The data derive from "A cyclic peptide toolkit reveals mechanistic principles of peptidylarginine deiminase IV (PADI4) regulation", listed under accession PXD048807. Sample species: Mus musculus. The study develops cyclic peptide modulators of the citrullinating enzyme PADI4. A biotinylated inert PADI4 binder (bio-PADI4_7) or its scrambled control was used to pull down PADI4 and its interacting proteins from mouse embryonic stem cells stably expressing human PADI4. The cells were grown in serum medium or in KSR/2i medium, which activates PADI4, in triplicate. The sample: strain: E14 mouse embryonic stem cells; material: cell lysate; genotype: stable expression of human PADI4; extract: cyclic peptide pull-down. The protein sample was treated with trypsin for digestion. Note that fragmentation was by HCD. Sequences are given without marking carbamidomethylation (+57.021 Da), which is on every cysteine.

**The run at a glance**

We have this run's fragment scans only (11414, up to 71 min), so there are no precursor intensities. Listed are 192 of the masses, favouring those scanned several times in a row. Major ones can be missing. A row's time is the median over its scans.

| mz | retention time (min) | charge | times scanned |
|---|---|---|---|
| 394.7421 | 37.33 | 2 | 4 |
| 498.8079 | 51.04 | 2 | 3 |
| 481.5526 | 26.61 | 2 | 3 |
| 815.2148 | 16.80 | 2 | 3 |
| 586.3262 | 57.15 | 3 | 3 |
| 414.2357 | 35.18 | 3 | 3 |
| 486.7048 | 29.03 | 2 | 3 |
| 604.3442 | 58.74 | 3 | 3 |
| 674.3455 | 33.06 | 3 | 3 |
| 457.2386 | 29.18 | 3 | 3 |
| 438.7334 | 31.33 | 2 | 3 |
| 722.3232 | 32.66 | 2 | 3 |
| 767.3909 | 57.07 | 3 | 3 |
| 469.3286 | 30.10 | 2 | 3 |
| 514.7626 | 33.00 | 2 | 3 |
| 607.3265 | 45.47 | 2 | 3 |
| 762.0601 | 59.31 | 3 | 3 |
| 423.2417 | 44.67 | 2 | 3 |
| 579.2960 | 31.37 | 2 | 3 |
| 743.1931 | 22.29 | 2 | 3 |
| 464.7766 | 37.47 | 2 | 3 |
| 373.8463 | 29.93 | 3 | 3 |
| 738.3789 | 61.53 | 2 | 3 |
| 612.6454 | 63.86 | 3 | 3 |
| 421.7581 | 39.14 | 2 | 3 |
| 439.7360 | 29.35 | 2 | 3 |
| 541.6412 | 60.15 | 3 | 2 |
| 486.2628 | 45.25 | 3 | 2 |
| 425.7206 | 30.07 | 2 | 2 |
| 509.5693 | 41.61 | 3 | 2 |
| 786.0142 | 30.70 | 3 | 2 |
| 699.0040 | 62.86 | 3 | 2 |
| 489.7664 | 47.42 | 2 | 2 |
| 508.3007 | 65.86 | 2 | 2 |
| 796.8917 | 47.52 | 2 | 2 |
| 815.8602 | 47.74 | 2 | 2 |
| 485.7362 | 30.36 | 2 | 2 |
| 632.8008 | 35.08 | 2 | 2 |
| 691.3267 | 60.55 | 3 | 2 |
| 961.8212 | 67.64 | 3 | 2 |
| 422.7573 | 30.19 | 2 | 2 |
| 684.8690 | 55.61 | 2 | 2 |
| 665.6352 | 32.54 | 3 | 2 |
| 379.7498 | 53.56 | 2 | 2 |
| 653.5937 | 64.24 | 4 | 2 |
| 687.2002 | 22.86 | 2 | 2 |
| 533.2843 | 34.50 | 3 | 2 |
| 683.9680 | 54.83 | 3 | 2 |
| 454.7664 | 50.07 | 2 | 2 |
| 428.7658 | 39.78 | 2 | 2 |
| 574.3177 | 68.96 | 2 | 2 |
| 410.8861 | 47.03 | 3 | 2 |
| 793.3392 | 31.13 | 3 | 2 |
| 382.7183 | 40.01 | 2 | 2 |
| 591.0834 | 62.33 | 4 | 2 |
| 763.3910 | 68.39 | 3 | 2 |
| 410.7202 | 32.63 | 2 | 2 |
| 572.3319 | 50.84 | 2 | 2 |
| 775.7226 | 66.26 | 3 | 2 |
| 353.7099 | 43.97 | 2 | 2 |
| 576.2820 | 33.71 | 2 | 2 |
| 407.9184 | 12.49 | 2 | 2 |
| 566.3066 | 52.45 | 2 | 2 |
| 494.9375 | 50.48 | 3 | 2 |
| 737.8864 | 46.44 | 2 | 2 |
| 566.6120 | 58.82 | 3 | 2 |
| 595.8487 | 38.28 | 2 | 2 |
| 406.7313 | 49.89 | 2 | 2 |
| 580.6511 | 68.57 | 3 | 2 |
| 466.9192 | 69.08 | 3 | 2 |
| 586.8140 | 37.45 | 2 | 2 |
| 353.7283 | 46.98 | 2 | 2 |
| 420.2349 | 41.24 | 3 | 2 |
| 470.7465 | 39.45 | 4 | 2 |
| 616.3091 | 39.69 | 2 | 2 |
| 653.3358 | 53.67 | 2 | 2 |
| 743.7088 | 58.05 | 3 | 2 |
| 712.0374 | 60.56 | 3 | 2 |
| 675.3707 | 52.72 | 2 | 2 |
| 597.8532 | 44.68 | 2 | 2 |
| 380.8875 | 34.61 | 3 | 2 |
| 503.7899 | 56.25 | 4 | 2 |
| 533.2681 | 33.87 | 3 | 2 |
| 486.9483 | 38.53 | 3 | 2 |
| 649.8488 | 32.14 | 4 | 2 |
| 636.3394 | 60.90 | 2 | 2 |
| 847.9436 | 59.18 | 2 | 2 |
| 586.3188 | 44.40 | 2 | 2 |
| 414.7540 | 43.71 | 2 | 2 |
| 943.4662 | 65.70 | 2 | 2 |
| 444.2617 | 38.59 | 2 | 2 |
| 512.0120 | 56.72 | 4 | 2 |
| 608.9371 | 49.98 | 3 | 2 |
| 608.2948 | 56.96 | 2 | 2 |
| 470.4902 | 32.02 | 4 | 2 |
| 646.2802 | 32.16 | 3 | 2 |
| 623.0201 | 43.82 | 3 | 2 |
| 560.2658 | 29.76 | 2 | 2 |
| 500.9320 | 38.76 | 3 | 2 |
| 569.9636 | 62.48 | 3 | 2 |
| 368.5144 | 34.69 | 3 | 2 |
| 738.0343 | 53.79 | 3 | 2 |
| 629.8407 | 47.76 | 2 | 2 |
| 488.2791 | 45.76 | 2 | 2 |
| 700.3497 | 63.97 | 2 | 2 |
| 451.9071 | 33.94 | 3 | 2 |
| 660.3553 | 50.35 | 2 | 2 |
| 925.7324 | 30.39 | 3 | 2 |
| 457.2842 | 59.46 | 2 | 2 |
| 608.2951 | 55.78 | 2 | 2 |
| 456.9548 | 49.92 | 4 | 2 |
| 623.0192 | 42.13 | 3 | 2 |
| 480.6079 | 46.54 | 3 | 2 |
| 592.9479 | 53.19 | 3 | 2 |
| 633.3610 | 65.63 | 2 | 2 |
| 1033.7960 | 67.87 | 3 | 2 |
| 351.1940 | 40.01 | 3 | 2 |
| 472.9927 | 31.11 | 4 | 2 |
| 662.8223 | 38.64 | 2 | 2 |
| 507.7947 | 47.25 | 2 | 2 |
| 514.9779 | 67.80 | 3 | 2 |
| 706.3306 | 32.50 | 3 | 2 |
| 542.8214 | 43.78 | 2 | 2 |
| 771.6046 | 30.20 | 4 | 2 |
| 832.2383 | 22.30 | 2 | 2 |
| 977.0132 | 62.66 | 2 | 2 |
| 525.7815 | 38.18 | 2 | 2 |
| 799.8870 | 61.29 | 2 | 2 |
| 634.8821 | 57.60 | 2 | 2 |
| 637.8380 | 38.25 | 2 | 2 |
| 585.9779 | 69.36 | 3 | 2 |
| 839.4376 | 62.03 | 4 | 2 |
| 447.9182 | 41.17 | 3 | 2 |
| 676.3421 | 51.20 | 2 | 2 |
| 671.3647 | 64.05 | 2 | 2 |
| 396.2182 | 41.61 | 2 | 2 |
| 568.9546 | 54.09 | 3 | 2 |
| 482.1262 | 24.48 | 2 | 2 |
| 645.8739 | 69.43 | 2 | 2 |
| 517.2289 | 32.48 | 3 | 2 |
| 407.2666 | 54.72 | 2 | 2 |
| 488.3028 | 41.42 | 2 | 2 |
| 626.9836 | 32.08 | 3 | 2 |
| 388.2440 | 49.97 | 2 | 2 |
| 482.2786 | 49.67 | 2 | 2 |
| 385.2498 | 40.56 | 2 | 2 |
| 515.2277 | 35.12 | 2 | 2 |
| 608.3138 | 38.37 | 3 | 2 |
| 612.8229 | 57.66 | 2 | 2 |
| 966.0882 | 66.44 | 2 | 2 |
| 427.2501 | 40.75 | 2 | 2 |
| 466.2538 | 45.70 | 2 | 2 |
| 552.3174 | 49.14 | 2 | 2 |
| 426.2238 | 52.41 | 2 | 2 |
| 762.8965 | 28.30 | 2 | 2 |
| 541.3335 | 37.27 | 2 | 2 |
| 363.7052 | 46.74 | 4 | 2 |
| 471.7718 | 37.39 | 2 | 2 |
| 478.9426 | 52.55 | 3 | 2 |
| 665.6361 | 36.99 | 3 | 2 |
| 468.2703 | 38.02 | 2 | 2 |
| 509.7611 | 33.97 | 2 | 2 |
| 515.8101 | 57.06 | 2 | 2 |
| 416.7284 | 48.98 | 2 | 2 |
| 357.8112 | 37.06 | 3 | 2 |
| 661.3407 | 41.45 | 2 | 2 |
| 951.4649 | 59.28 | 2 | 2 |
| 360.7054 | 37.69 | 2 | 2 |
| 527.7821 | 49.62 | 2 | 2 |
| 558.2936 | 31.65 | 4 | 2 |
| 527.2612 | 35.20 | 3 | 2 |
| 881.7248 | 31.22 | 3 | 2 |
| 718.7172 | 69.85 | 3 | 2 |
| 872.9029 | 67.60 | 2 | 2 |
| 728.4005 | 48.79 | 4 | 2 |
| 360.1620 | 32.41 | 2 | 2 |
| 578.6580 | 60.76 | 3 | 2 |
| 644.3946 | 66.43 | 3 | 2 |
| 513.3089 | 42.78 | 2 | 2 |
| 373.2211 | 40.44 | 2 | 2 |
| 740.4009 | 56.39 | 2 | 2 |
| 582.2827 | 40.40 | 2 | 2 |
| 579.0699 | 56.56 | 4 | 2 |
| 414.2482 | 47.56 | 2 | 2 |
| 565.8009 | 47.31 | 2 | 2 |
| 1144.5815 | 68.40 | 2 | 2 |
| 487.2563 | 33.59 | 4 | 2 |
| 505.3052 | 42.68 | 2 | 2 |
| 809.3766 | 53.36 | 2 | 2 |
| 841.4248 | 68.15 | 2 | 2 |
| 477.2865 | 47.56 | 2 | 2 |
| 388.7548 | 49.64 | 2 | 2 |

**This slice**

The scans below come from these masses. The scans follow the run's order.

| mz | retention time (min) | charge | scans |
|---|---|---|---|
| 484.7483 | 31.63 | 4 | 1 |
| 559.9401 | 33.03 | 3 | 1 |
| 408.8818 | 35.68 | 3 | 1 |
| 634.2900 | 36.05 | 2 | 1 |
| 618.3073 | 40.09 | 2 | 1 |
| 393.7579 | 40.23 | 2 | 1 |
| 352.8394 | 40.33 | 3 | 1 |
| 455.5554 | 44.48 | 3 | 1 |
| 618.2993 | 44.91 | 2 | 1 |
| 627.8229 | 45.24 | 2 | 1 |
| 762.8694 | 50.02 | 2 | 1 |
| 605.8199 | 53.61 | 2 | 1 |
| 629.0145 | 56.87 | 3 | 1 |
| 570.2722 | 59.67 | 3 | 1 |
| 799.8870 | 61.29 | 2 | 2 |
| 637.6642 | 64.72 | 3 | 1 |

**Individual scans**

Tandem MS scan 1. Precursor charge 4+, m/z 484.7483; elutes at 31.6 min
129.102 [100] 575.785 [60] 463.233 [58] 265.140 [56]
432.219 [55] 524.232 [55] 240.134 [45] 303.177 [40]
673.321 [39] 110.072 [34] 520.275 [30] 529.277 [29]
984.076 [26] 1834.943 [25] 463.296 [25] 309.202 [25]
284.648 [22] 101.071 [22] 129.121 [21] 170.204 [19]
Peak identities: 303.18 y3 | 432.22 y4 | 529.28 y5 | 265.14 y5²⁺ | 673.32 y7 | 463.23 b8²⁺ | 575.79 b10²⁺ | 284.65 y6-H2O²⁺ | 240.13 b2-H2O | 101.07 imm. Q
Candidates:
* KEPSKEEPPQLSGPEAGR - 0.90

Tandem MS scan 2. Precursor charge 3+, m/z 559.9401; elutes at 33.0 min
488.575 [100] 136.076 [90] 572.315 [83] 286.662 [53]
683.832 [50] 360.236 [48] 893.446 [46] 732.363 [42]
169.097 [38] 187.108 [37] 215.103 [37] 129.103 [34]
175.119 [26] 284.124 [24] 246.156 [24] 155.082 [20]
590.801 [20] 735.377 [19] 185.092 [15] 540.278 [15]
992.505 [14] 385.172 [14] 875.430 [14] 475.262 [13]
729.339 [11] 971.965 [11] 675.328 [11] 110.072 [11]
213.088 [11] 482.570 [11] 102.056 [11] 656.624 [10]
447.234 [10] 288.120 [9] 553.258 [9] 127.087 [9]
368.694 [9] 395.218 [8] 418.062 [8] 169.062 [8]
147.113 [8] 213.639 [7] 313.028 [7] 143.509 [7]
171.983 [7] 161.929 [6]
Peak identities: 175.12 y1 | 360.24 y3 | 475.26 y4 | 572.32 y5 | 286.66 y5²⁺ | 735.38 y6 | 893.45 y8 | 540.28 y10²⁺ | 590.80 y11²⁺ | 683.83 y13²⁺ | 732.36 y14²⁺ | 488.58 y14³⁺ | 215.10 b2 | 875.43 y8-H2O | 187.11 a2 | 127.09 PG-CO internal | 155.08 PG internal | 185.09 DP-CO internal | 213.09 DP internal | 284.12 PGE internal | 288.12 GET internal | 385.17 PGET internal | 102.06 imm. E | 136.08 imm. Y
Candidates:
* VDPGETSVGTYPDKGR - 0.99

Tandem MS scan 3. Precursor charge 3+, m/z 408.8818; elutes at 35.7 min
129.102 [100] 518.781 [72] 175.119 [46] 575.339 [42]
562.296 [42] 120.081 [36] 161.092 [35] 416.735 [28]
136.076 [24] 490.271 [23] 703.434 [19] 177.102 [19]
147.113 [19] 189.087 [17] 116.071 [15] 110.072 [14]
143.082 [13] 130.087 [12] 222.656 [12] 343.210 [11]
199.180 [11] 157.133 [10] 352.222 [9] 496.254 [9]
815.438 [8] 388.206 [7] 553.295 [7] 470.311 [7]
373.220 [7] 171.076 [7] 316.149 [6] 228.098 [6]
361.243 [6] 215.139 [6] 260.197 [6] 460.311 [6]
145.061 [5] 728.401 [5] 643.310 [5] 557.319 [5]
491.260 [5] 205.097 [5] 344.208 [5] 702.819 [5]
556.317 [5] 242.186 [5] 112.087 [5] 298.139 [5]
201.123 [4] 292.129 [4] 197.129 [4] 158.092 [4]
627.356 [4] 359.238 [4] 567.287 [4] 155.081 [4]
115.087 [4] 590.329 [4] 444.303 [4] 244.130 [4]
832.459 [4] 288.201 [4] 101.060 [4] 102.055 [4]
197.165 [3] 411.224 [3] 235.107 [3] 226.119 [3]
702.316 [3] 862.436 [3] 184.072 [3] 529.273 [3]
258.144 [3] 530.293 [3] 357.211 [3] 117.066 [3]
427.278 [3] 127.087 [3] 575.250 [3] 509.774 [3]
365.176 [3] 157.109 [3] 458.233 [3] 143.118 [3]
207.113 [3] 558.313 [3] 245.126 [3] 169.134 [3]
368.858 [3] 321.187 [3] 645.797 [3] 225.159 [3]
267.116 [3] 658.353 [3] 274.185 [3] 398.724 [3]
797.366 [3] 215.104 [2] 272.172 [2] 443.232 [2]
Peak identities: 175.12 y1 | 444.30 y3 | 222.66 y3²⁺ | 373.22 y6²⁺ | 832.46 y7 | 416.74 y7²⁺ | 490.27 y8²⁺ | 518.78 y9²⁺ | 562.30 y10²⁺ | 189.09 b2 | 157.11 y1-H2O | 158.09 y1-NH3 | 427.28 y3-NH3 | 556.32 y4-NH3 | 627.36 y5-NH3 | 728.40 y6-NH3 | 815.44 y7-NH3 | 509.77 y9-H2O²⁺ | 553.30 y10-H2O²⁺ | 171.08 b2-H2O | 228.10 b3-H2O | 161.09 a2 | 117.07 SG-CO internal | 145.06 SG internal | 177.10 GF-CO internal | 205.10 GF internal | 207.11 FS-CO internal | 235.11 FS internal | 292.13 SGF internal | 102.06 imm. E | 112.09 imm. R-NH3 | 120.08 imm. F
Candidates:
* TSGFSTAEIRR - 0.99

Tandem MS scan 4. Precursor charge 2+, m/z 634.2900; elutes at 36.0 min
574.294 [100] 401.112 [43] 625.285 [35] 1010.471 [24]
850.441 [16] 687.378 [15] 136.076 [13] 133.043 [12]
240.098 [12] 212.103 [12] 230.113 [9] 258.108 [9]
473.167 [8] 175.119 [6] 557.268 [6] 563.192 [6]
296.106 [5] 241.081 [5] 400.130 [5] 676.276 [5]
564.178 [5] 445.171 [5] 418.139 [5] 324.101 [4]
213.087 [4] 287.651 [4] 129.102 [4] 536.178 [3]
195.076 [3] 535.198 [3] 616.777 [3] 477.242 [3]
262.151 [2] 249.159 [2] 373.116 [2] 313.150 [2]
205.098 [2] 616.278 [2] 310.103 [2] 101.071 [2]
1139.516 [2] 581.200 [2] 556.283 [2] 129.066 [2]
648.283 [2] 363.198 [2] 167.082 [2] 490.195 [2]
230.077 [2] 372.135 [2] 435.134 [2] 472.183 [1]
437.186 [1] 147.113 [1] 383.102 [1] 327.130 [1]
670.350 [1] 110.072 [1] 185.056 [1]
Peak identities: 175.12 y1 | 262.15 y2 | 363.20 y3 | 477.24 y4 | 574.29 y5 | 287.65 y5²⁺ | 687.38 y6 | 850.44 y7 | 1010.47 y8 | 1139.52 y9 | 258.11 b2 | 418.14 b3 | 581.20 b4 | 556.28 y5-H2O | 557.27 y5-NH3 | 670.35 y6-NH3 | 240.10 b2-H2O | 241.08 b2-NH3 | 400.13 b3-H2O | 401.11 b3-NH3 | 563.19 b4-H2O | 564.18 b4-NH3 | 676.28 b5-H2O | 101.07 a1 | 230.11 a2 | 625.29 precursor-H2O²⁺ | 212.10 PN internal | 296.11 CY-CO internal | 313.15 PNT internal | 324.10 CY internal | 437.19 CYI internal | 133.04 imm. C(cam) | 136.08 imm. Y
Candidates:
* QECYIPNTSR - 0.99

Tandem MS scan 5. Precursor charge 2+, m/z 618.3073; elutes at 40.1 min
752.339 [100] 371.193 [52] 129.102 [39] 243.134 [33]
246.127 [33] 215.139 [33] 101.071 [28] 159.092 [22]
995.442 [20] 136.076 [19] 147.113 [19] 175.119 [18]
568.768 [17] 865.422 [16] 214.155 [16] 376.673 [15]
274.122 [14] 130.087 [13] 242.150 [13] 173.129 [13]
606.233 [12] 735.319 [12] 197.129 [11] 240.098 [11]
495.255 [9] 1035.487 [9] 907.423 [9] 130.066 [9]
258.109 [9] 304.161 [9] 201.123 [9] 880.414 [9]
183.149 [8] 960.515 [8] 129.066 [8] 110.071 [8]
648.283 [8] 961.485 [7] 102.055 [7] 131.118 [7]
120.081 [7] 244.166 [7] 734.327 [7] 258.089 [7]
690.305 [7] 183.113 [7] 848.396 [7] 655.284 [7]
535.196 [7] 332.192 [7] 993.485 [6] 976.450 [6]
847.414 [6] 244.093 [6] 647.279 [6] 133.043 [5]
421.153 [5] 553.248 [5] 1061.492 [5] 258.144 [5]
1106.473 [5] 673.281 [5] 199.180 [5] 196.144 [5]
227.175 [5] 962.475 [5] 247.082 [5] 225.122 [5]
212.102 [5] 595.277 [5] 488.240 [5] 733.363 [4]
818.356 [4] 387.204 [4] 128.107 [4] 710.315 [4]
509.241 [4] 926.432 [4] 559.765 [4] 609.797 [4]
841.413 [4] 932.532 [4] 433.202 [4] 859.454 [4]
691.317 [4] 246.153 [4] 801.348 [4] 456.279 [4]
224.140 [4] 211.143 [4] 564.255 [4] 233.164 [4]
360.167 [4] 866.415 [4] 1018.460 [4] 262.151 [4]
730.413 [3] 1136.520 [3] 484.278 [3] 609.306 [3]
Peak identities: 147.11 y1 | 332.19 y3 | 495.26 y4 | 655.28 y5 | 752.34 y6 | 376.67 y6²⁺ | 865.42 y7 | 993.49 y8 | 243.13 b2 | 371.19 b3 | 484.28 b4 | 1018.46 b8 | 129.10 y1-H2O | 130.09 y1-NH3 | 201.12 y2-NH3 | 735.32 y6-NH3 | 848.40 y7-NH3 | 976.45 y8-NH3 | 553.25 y9-NH3²⁺ | 225.12 b2-H2O | 215.14 a2 | 456.28 a4 | 609.31 precursor-H2O²⁺ | 609.80 precursor-NH3²⁺ | 421.15 PCY internal | 535.20 PCYN internal | 606.23 PCYNA internal | 101.07 imm. Q | 102.06 imm. E | 133.04 imm. C(cam) | 136.08 imm. Y
Candidates:
* IEQIPCYNAK - 0.99

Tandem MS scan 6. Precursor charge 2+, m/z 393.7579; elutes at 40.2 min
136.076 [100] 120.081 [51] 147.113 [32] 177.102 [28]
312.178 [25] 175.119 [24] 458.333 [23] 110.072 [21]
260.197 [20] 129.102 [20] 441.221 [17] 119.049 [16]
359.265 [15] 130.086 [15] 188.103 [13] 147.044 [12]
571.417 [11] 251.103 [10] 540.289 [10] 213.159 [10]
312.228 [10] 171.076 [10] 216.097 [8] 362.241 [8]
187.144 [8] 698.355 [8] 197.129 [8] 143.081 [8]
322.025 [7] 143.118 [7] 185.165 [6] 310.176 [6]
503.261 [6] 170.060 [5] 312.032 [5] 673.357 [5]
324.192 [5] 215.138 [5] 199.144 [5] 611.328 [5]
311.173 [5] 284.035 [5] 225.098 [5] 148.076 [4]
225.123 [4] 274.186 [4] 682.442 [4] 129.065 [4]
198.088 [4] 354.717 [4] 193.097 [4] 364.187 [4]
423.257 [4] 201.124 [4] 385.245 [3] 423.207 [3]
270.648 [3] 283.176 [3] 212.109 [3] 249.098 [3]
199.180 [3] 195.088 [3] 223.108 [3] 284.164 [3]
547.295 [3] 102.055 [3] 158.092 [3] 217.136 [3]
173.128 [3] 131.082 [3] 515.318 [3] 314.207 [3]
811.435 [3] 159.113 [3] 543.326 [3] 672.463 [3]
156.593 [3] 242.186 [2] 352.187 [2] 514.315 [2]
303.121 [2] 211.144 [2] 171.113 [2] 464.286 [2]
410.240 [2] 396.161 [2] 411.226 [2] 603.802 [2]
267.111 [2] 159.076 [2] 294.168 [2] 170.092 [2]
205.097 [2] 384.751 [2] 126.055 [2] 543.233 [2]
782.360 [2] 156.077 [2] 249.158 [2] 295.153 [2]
Peak identities: 147.11 y1 | 260.20 y2 | 359.27 y3 | 458.33 y4 | 571.42 y5 | 672.46 y6 | 216.10 b2 | 129.10 y1-H2O | 130.09 y1-NH3 | 242.19 y2-H2O | 198.09 b2-H2O | 311.17 b3-H2O | 410.24 b4-H2O | 411.23 b4-NH3 | 188.10 a2 | 384.75 precursor-H2O²⁺ | 385.25 precursor-NH3²⁺ | 312.23 LVV internal | 314.21 TLV internal
Candidates:
* NTLVVIK - 0.99

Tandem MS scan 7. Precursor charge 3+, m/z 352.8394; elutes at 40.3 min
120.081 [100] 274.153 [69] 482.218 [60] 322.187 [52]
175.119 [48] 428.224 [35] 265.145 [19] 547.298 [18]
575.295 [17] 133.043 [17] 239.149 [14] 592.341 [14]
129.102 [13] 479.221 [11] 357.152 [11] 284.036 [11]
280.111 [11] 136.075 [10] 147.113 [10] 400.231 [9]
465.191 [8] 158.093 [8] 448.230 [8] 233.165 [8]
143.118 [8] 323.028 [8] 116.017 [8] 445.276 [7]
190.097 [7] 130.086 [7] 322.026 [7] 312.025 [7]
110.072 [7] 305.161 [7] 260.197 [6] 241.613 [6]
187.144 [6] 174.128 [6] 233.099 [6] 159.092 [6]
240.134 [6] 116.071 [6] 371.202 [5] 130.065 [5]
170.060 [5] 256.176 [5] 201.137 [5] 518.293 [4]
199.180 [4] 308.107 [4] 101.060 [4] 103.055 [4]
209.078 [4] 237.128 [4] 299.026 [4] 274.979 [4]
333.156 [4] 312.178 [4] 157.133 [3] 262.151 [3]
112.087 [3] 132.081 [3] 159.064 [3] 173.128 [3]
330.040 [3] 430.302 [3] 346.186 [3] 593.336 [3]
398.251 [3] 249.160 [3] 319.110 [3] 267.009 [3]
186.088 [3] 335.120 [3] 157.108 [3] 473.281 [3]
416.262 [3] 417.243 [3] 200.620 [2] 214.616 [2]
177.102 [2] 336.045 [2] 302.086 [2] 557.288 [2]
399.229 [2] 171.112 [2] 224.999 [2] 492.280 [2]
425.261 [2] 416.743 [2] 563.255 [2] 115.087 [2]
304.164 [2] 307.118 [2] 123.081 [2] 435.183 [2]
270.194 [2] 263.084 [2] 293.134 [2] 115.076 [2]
Peak identities: 175.12 y1 | 322.19 y2 | 482.22 y3 | 241.61 y3²⁺ | 479.22 y7²⁺ | 256.18 b2 | 371.20 b3 | 428.22 b4 | 214.62 b4²⁺ | 575.30 b5 | 157.11 y1-H2O | 158.09 y1-NH3 | 305.16 y2-NH3 | 465.19 y3-NH3 | 233.10 y3-NH3²⁺ | 239.15 b2-NH3 | 120.08 b2-NH3²⁺ | 177.10 b3-H2O²⁺ | 557.29 b5-H2O | 400.23 a4 | 547.30 a5 | 280.11 FC-CO internal | 308.11 FC internal | 112.09 imm. R-NH3 | 133.04 imm. C(cam)
Candidates:
* VRDGFCFR - 0.99

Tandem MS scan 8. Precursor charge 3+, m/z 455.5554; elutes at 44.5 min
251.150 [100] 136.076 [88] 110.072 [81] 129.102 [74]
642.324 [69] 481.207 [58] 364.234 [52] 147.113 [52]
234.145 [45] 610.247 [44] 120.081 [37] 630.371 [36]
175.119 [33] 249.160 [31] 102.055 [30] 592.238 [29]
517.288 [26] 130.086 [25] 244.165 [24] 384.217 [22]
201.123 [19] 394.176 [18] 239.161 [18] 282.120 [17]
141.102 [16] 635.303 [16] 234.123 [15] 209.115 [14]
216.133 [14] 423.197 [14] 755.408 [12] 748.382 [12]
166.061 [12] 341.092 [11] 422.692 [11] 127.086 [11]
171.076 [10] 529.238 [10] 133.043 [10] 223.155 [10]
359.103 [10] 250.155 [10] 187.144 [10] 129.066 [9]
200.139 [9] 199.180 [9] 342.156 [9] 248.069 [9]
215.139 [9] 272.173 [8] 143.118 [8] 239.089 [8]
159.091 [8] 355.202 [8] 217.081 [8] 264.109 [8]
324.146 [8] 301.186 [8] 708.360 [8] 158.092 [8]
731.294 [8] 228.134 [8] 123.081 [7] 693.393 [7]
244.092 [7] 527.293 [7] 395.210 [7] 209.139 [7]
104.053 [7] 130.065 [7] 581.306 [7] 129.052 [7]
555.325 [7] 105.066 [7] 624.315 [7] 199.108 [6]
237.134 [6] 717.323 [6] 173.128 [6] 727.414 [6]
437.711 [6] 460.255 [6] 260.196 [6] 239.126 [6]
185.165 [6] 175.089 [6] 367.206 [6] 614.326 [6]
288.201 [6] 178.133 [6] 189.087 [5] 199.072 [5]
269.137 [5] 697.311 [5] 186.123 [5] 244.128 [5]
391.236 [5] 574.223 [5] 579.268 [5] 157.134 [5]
Peak identities: 147.11 y1 | 234.15 y2 | 394.18 y3 | 481.21 y4 | 610.25 y5 | 251.15 b2 | 364.23 b3 | 527.29 b4 | 642.32 b5 | 755.41 b6 | 129.10 y1-H2O | 130.09 y1-NH3 | 216.13 y2-H2O | 592.24 y5-H2O | 624.32 b5-H2O | 223.16 a2 | 614.33 a5 | 727.41 a6 | 189.09 ES-CO internal | 199.07 ES-H2O internal | 217.08 ES internal | 248.07 SC internal | 529.24 HLYD internal | 102.06 imm. E | 110.07 imm. H | 133.04 imm. C(cam) | 136.08 imm. Y
Candidates:
* LHLYDIESCSK - 0.99

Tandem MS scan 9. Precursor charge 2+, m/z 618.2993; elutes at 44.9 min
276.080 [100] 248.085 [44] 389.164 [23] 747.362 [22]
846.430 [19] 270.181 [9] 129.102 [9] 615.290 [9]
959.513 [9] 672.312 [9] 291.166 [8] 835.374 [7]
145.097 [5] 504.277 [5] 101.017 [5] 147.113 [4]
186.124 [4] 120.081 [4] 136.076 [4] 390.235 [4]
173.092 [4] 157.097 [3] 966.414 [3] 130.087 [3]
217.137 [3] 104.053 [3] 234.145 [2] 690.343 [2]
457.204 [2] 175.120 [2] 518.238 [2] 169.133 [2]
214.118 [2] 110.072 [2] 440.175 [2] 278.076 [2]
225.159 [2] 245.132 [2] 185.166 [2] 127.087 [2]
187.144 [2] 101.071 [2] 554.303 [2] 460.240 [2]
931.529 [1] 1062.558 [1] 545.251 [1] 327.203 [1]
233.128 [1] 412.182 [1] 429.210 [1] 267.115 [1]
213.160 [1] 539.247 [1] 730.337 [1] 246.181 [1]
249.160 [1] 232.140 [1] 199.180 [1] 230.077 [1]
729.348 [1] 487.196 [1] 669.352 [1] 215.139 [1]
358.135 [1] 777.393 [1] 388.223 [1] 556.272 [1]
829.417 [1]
Peak identities: 147.11 y1 | 518.24 y5 | 615.29 y6 | 672.31 y7 | 835.37 y8 | 966.41 y9 | 157.10 b2 | 270.18 b3 | 130.09 y1-NH3 | 186.12 y2-H2O | 129.10 a2 | 104.05 imm. M | 136.08 imm. Y
Candidates:
* GVLMYGPPGCGK - 0.99

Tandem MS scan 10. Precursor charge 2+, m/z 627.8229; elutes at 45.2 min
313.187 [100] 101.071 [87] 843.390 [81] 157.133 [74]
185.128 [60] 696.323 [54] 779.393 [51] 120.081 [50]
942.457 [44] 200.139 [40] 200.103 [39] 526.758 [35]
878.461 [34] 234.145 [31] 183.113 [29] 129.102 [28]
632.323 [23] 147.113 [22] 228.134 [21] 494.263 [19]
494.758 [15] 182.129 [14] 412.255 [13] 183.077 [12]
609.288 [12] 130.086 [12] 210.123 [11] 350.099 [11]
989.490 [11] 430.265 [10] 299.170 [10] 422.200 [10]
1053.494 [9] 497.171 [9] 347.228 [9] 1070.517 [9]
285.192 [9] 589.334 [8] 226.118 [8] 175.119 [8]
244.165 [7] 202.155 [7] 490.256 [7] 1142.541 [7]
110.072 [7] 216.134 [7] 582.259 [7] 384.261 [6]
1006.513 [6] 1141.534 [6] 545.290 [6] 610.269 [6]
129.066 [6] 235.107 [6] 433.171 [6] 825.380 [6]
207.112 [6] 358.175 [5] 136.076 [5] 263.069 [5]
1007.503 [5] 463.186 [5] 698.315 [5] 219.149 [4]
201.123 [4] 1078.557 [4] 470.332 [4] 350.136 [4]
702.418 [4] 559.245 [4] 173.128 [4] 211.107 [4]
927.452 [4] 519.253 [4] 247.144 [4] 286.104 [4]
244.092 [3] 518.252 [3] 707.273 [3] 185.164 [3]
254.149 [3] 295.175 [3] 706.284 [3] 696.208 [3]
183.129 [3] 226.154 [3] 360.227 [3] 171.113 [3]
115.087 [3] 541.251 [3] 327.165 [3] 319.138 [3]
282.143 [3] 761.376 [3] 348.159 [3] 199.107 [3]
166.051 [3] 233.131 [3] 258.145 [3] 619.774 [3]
Peak identities: 147.11 y1 | 234.15 y2 | 347.23 y3 | 494.26 y4 | 609.29 y5 | 696.32 y6 | 843.39 y7 | 422.20 y7²⁺ | 942.46 y8 | 1070.52 y9 | 185.13 b2 | 313.19 b3 | 412.26 b4 | 761.38 b7 | 129.10 y1-H2O | 130.09 y1-NH3 | 216.13 y2-H2O | 430.27 y4-CH4SO | 545.29 y5-CH4SO | 632.32 y6-CH4SO | 779.39 y7-CH4SO | 825.38 y7-H2O | 878.46 y8-CH4SO | 1006.51 y9-CH4SO | 1053.49 y9-NH3 | 526.76 y9-H2O²⁺ | 295.18 b3-H2O | 157.13 a2 | 285.19 a3 | 384.26 a4 | 173.13 IS-CO internal | 183.11 IS-H2O internal | 200.10 AQ internal | 200.14 QV-CO internal | 201.12 IS internal | 207.11 FS-CO internal | 219.15 VF-CO internal | 228.13 QV internal | 235.11 FS internal | 247.14 VF internal | 263.07 DM(+15.99) internal | 299.17 AQV internal | 348.16 M(+15.99)IS internal | 350.10 SDM(+15.99) internal | 350.14 FSD internal | 463.19 SDM(+15.99)I internal | 497.17 FSDM(+15.99) internal | 101.07 imm. Q | 120.08 imm. F
Candidates:
* LAQVFSDM(+15.99)ISK - 0.99

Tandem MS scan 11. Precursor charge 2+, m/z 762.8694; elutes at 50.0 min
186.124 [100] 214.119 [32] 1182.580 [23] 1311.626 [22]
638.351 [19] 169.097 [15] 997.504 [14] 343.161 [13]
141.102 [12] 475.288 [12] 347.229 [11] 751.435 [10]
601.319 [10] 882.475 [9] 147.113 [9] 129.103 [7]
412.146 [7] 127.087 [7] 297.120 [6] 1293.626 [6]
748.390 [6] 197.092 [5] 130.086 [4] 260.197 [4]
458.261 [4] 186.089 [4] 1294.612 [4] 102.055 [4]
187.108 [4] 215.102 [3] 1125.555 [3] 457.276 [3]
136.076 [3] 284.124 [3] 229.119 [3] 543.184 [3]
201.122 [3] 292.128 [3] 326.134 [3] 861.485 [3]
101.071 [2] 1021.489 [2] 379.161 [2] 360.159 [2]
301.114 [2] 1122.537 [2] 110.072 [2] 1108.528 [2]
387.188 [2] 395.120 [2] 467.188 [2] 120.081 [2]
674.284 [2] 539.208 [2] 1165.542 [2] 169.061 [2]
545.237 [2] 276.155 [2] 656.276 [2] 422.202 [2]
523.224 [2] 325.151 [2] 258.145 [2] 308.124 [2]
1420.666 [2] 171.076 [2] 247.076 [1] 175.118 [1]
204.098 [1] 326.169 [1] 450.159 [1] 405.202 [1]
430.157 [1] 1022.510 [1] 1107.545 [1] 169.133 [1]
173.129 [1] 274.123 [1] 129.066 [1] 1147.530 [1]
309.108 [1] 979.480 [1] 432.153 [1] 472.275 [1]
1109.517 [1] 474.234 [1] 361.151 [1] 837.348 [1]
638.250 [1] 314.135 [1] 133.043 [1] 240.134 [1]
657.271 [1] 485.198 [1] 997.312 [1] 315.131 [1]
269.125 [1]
Peak identities: 147.11 y1 | 260.20 y2 | 347.23 y3 | 475.29 y4 | 638.35 y5 | 751.44 y6 | 882.48 y7 | 997.50 y8 | 1125.56 y9 | 1182.58 y10 | 1311.63 y11 | 214.12 b2 | 343.16 b3 | 129.10 y1-H2O | 130.09 y1-NH3 | 457.28 y4-H2O | 458.26 y4-NH3 | 1107.55 y9-H2O | 1108.53 y9-NH3 | 197.09 b2-NH3 | 325.15 b3-H2O | 326.13 b3-NH3 | 186.12 a2 | 173.13 SL-CO internal | 186.09 GQ internal | 201.12 SL internal | 229.12 VE internal | 247.08 DM internal | 292.13 YQ internal | 297.12 EGQ-H2O internal | 301.11 GQD internal | 315.13 EGQ internal | 360.16 DML internal | 361.15 YQS-H2O internal | 379.16 YQS internal | 430.16 EGQD internal | 432.15 GQDM internal | 523.22 DMLY internal | 101.07 imm. Q | 102.06 imm. E | 136.08 imm. Y
Candidates:
* NVEGQDMLYQSLK - 0.99

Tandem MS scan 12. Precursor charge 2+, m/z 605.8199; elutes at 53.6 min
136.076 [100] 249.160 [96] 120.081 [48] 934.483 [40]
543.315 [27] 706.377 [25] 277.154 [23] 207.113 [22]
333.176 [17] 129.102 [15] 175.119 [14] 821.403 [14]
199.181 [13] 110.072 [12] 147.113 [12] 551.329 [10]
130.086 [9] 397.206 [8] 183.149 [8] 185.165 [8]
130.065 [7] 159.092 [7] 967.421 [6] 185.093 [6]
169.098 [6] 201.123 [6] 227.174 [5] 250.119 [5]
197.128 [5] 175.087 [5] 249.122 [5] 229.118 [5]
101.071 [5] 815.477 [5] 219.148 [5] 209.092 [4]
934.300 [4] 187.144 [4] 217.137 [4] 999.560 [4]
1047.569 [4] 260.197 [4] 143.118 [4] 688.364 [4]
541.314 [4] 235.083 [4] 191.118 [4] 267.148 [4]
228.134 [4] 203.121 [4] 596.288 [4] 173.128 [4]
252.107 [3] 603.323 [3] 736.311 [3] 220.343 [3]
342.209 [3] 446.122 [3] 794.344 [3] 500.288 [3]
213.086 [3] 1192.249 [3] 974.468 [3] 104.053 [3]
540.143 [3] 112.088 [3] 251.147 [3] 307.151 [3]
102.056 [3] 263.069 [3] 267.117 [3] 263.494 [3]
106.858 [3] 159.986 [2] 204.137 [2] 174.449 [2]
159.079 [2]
Peak identities: 147.11 y1 | 333.18 y3 | 543.32 y5 | 706.38 y6 | 821.40 y7 | 934.48 y8 | 1047.57 y9 | 277.15 b2 | 129.10 y1-H2O | 130.09 y1-NH3 | 688.36 y6-H2O | 249.16 a2 | 199.18 IL-CO internal | 201.12 LD-CO internal | 227.17 IL internal | 229.12 LD internal | 397.21 PLGE internal | 102.06 imm. E | 136.08 imm. Y
Candidates:
* YILDYPLGEK - 0.99

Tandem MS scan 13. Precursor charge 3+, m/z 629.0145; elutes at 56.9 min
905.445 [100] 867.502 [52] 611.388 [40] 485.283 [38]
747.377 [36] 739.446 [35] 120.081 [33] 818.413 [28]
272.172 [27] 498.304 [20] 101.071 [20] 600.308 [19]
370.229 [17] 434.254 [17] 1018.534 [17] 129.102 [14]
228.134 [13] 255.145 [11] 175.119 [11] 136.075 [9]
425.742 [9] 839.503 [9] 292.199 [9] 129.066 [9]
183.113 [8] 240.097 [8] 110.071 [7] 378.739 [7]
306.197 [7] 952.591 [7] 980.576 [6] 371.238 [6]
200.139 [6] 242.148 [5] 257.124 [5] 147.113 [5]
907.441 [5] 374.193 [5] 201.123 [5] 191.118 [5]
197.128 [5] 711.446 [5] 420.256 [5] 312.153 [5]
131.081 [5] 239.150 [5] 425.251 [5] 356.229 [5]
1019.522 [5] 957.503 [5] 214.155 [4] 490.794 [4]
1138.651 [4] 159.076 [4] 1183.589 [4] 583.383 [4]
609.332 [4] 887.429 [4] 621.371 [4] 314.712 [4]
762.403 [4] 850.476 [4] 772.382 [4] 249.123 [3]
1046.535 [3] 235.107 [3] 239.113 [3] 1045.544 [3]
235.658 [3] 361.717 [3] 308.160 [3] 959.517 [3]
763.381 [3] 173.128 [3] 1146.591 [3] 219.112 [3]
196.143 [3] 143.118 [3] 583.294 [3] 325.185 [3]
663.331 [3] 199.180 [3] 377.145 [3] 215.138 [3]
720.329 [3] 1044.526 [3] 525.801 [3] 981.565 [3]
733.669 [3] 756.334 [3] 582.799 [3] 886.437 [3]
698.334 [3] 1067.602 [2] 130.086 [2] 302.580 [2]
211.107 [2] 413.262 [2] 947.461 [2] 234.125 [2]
Peak identities: 175.12 y1 | 272.17 y2 | 371.24 y3 | 485.28 y4 | 600.31 y5 | 747.38 y6 | 374.19 y6²⁺ | 818.41 y7 | 905.45 y8 | 1018.53 y9 | 1146.59 y10 | 498.30 b4 | 611.39 b5 | 306.20 b5²⁺ | 739.45 b6 | 370.23 b6²⁺ | 867.50 b7 | 434.25 b7²⁺ | 980.58 b8 | 490.79 b8²⁺ | 1138.65 b10 | 255.15 y2-NH3 | 887.43 y8-H2O | 239.15 b2-NH3 | 120.08 b2-NH3²⁺ | 361.72 b6-NH3²⁺ | 850.48 b7-NH3 | 425.25 b7-H2O²⁺ | 425.74 b7-NH3²⁺ | 525.80 b9-NH3²⁺ | 711.45 a6 | 839.50 a7 | 952.59 a8 | 131.08 SA-CO internal | 159.08 SA internal | 173.13 IS-CO internal | 183.11 IS-H2O internal | 191.12 AF-CO internal | 197.13 VP internal | 201.12 IS internal | 214.16 LQ-CO internal | 219.11 AF internal | 242.15 LQ internal | 257.12 QQ internal | 377.15 FDN internal | 101.07 imm. Q
Candidates:
* VRELLQQISAFDNVPR - 0.99

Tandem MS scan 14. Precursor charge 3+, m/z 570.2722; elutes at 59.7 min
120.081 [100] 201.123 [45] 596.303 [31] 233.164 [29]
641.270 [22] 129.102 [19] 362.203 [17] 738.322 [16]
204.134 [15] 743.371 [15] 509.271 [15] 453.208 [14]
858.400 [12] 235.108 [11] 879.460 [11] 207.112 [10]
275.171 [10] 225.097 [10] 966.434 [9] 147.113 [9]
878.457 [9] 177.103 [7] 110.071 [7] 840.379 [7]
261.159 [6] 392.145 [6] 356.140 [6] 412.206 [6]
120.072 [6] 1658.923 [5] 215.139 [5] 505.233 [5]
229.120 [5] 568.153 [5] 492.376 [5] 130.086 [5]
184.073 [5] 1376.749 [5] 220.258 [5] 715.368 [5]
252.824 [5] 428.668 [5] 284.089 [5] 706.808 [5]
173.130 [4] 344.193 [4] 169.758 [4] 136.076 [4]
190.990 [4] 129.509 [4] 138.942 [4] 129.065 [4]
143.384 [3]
Peak identities: 147.11 y1 | 204.13 y2 | 275.17 y3 | 362.20 y4 | 509.27 y5 | 596.30 y6 | 743.37 y7 | 858.40 y8 | 229.12 b2 | 453.21 b4 | 641.27 b6 | 738.32 b7 | 966.43 b9 | 129.10 y1-H2O | 130.09 y1-NH3 | 344.19 y4-H2O | 840.38 y8-H2O | 201.12 a2 | 129.07 AG internal | 207.11 FS-CO internal | 225.10 SH internal | 235.11 FS internal | 356.14 SHM internal | 110.07 imm. H | 120.08 imm. F
Candidates:
* DISHMGPLDFSFSAGK - 0.99

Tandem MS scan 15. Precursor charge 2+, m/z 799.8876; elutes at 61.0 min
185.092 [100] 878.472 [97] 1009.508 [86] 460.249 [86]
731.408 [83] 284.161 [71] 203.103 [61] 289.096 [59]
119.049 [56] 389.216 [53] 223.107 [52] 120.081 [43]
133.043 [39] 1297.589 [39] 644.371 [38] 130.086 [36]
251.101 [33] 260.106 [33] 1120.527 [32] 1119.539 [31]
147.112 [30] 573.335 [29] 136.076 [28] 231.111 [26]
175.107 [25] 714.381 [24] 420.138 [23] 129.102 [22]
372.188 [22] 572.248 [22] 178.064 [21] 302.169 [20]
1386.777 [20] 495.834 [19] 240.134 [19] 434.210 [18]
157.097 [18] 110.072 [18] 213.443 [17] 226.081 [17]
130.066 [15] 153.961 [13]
Peak identities: 147.11 y1 | 389.22 y3 | 460.25 y4 | 573.34 y5 | 644.37 y6 | 731.41 y7 | 878.47 y8 | 1009.51 y9 | 1297.59 y11 | 203.10 b2 | 302.17 b3 | 129.10 y1-H2O | 130.09 y1-NH3 | 372.19 y3-NH3 | 714.38 y7-NH3 | 1120.53 y10-NH3 | 185.09 b2-H2O | 284.16 b3-H2O | 572.25 b5-H2O | 175.11 a2 | 260.11 VC internal | 289.10 CQ internal | 420.14 CQM internal | 120.08 imm. F | 133.04 imm. C(cam)
Candidates:
* TTVCQMFSALANQK - 0.99

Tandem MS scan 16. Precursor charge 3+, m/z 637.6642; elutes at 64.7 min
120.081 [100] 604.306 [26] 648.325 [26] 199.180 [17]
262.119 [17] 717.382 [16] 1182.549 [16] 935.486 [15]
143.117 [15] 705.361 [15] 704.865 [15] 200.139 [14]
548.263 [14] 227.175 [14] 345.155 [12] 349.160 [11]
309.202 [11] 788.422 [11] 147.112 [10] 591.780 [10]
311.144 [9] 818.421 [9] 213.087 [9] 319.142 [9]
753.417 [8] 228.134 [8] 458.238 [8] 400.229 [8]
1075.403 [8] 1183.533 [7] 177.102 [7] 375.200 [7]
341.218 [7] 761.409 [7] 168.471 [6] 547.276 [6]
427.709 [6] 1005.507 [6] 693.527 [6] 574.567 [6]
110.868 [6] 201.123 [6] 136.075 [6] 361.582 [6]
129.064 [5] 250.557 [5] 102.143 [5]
Peak identities: 147.11 y1 | 547.28 y4 | 604.31 y5 | 717.38 y6 | 788.42 y7 | 935.49 y8 | 548.26 y9²⁺ | 1182.55 y10 | 591.78 y10²⁺ | 648.33 y11²⁺ | 704.87 y12²⁺ | 761.41 y13²⁺ | 129.06 b2 | 818.42 b15²⁺ | 199.18 LI-CO internal | 200.14 NL-CO internal | 201.12 LS internal | 227.18 LI internal | 228.13 NL internal | 262.12 FN internal | 341.22 NLI internal | 375.20 FNL internal | 120.08 imm. F | 705.36 y12²⁺ iso1
Candidates:
* AGFNLILSCFAIGDREK - 0.99

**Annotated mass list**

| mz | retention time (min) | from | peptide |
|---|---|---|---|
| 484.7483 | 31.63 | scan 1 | KEPSKEEPPQLSGPEAGR |
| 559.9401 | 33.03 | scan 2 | VDPGETSVGTYPDKGR |
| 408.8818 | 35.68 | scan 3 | TSGFSTAEIRR |
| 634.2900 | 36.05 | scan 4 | QECYIPNTSR |
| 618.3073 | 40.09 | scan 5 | IEQIPCYNAK |
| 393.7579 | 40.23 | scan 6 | NTLVVIK |
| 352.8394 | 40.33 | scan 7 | VRDGFCFR |
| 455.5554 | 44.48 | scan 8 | LHLYDIESCSK |
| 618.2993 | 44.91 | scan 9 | GVLMYGPPGCGK |
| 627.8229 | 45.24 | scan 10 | LAQVFSDM(+15.99)ISK |
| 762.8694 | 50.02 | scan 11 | NVEGQDMLYQSLK |
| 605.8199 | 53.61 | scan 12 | YILDYPLGEK |
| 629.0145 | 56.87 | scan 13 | VRELLQQISAFDNVPR |
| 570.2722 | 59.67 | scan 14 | DISHMGPLDFSFSAGK |
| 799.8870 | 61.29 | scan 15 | TTVCQMFSALANQK |
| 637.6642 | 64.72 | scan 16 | AGFNLILSCFAIGDREK |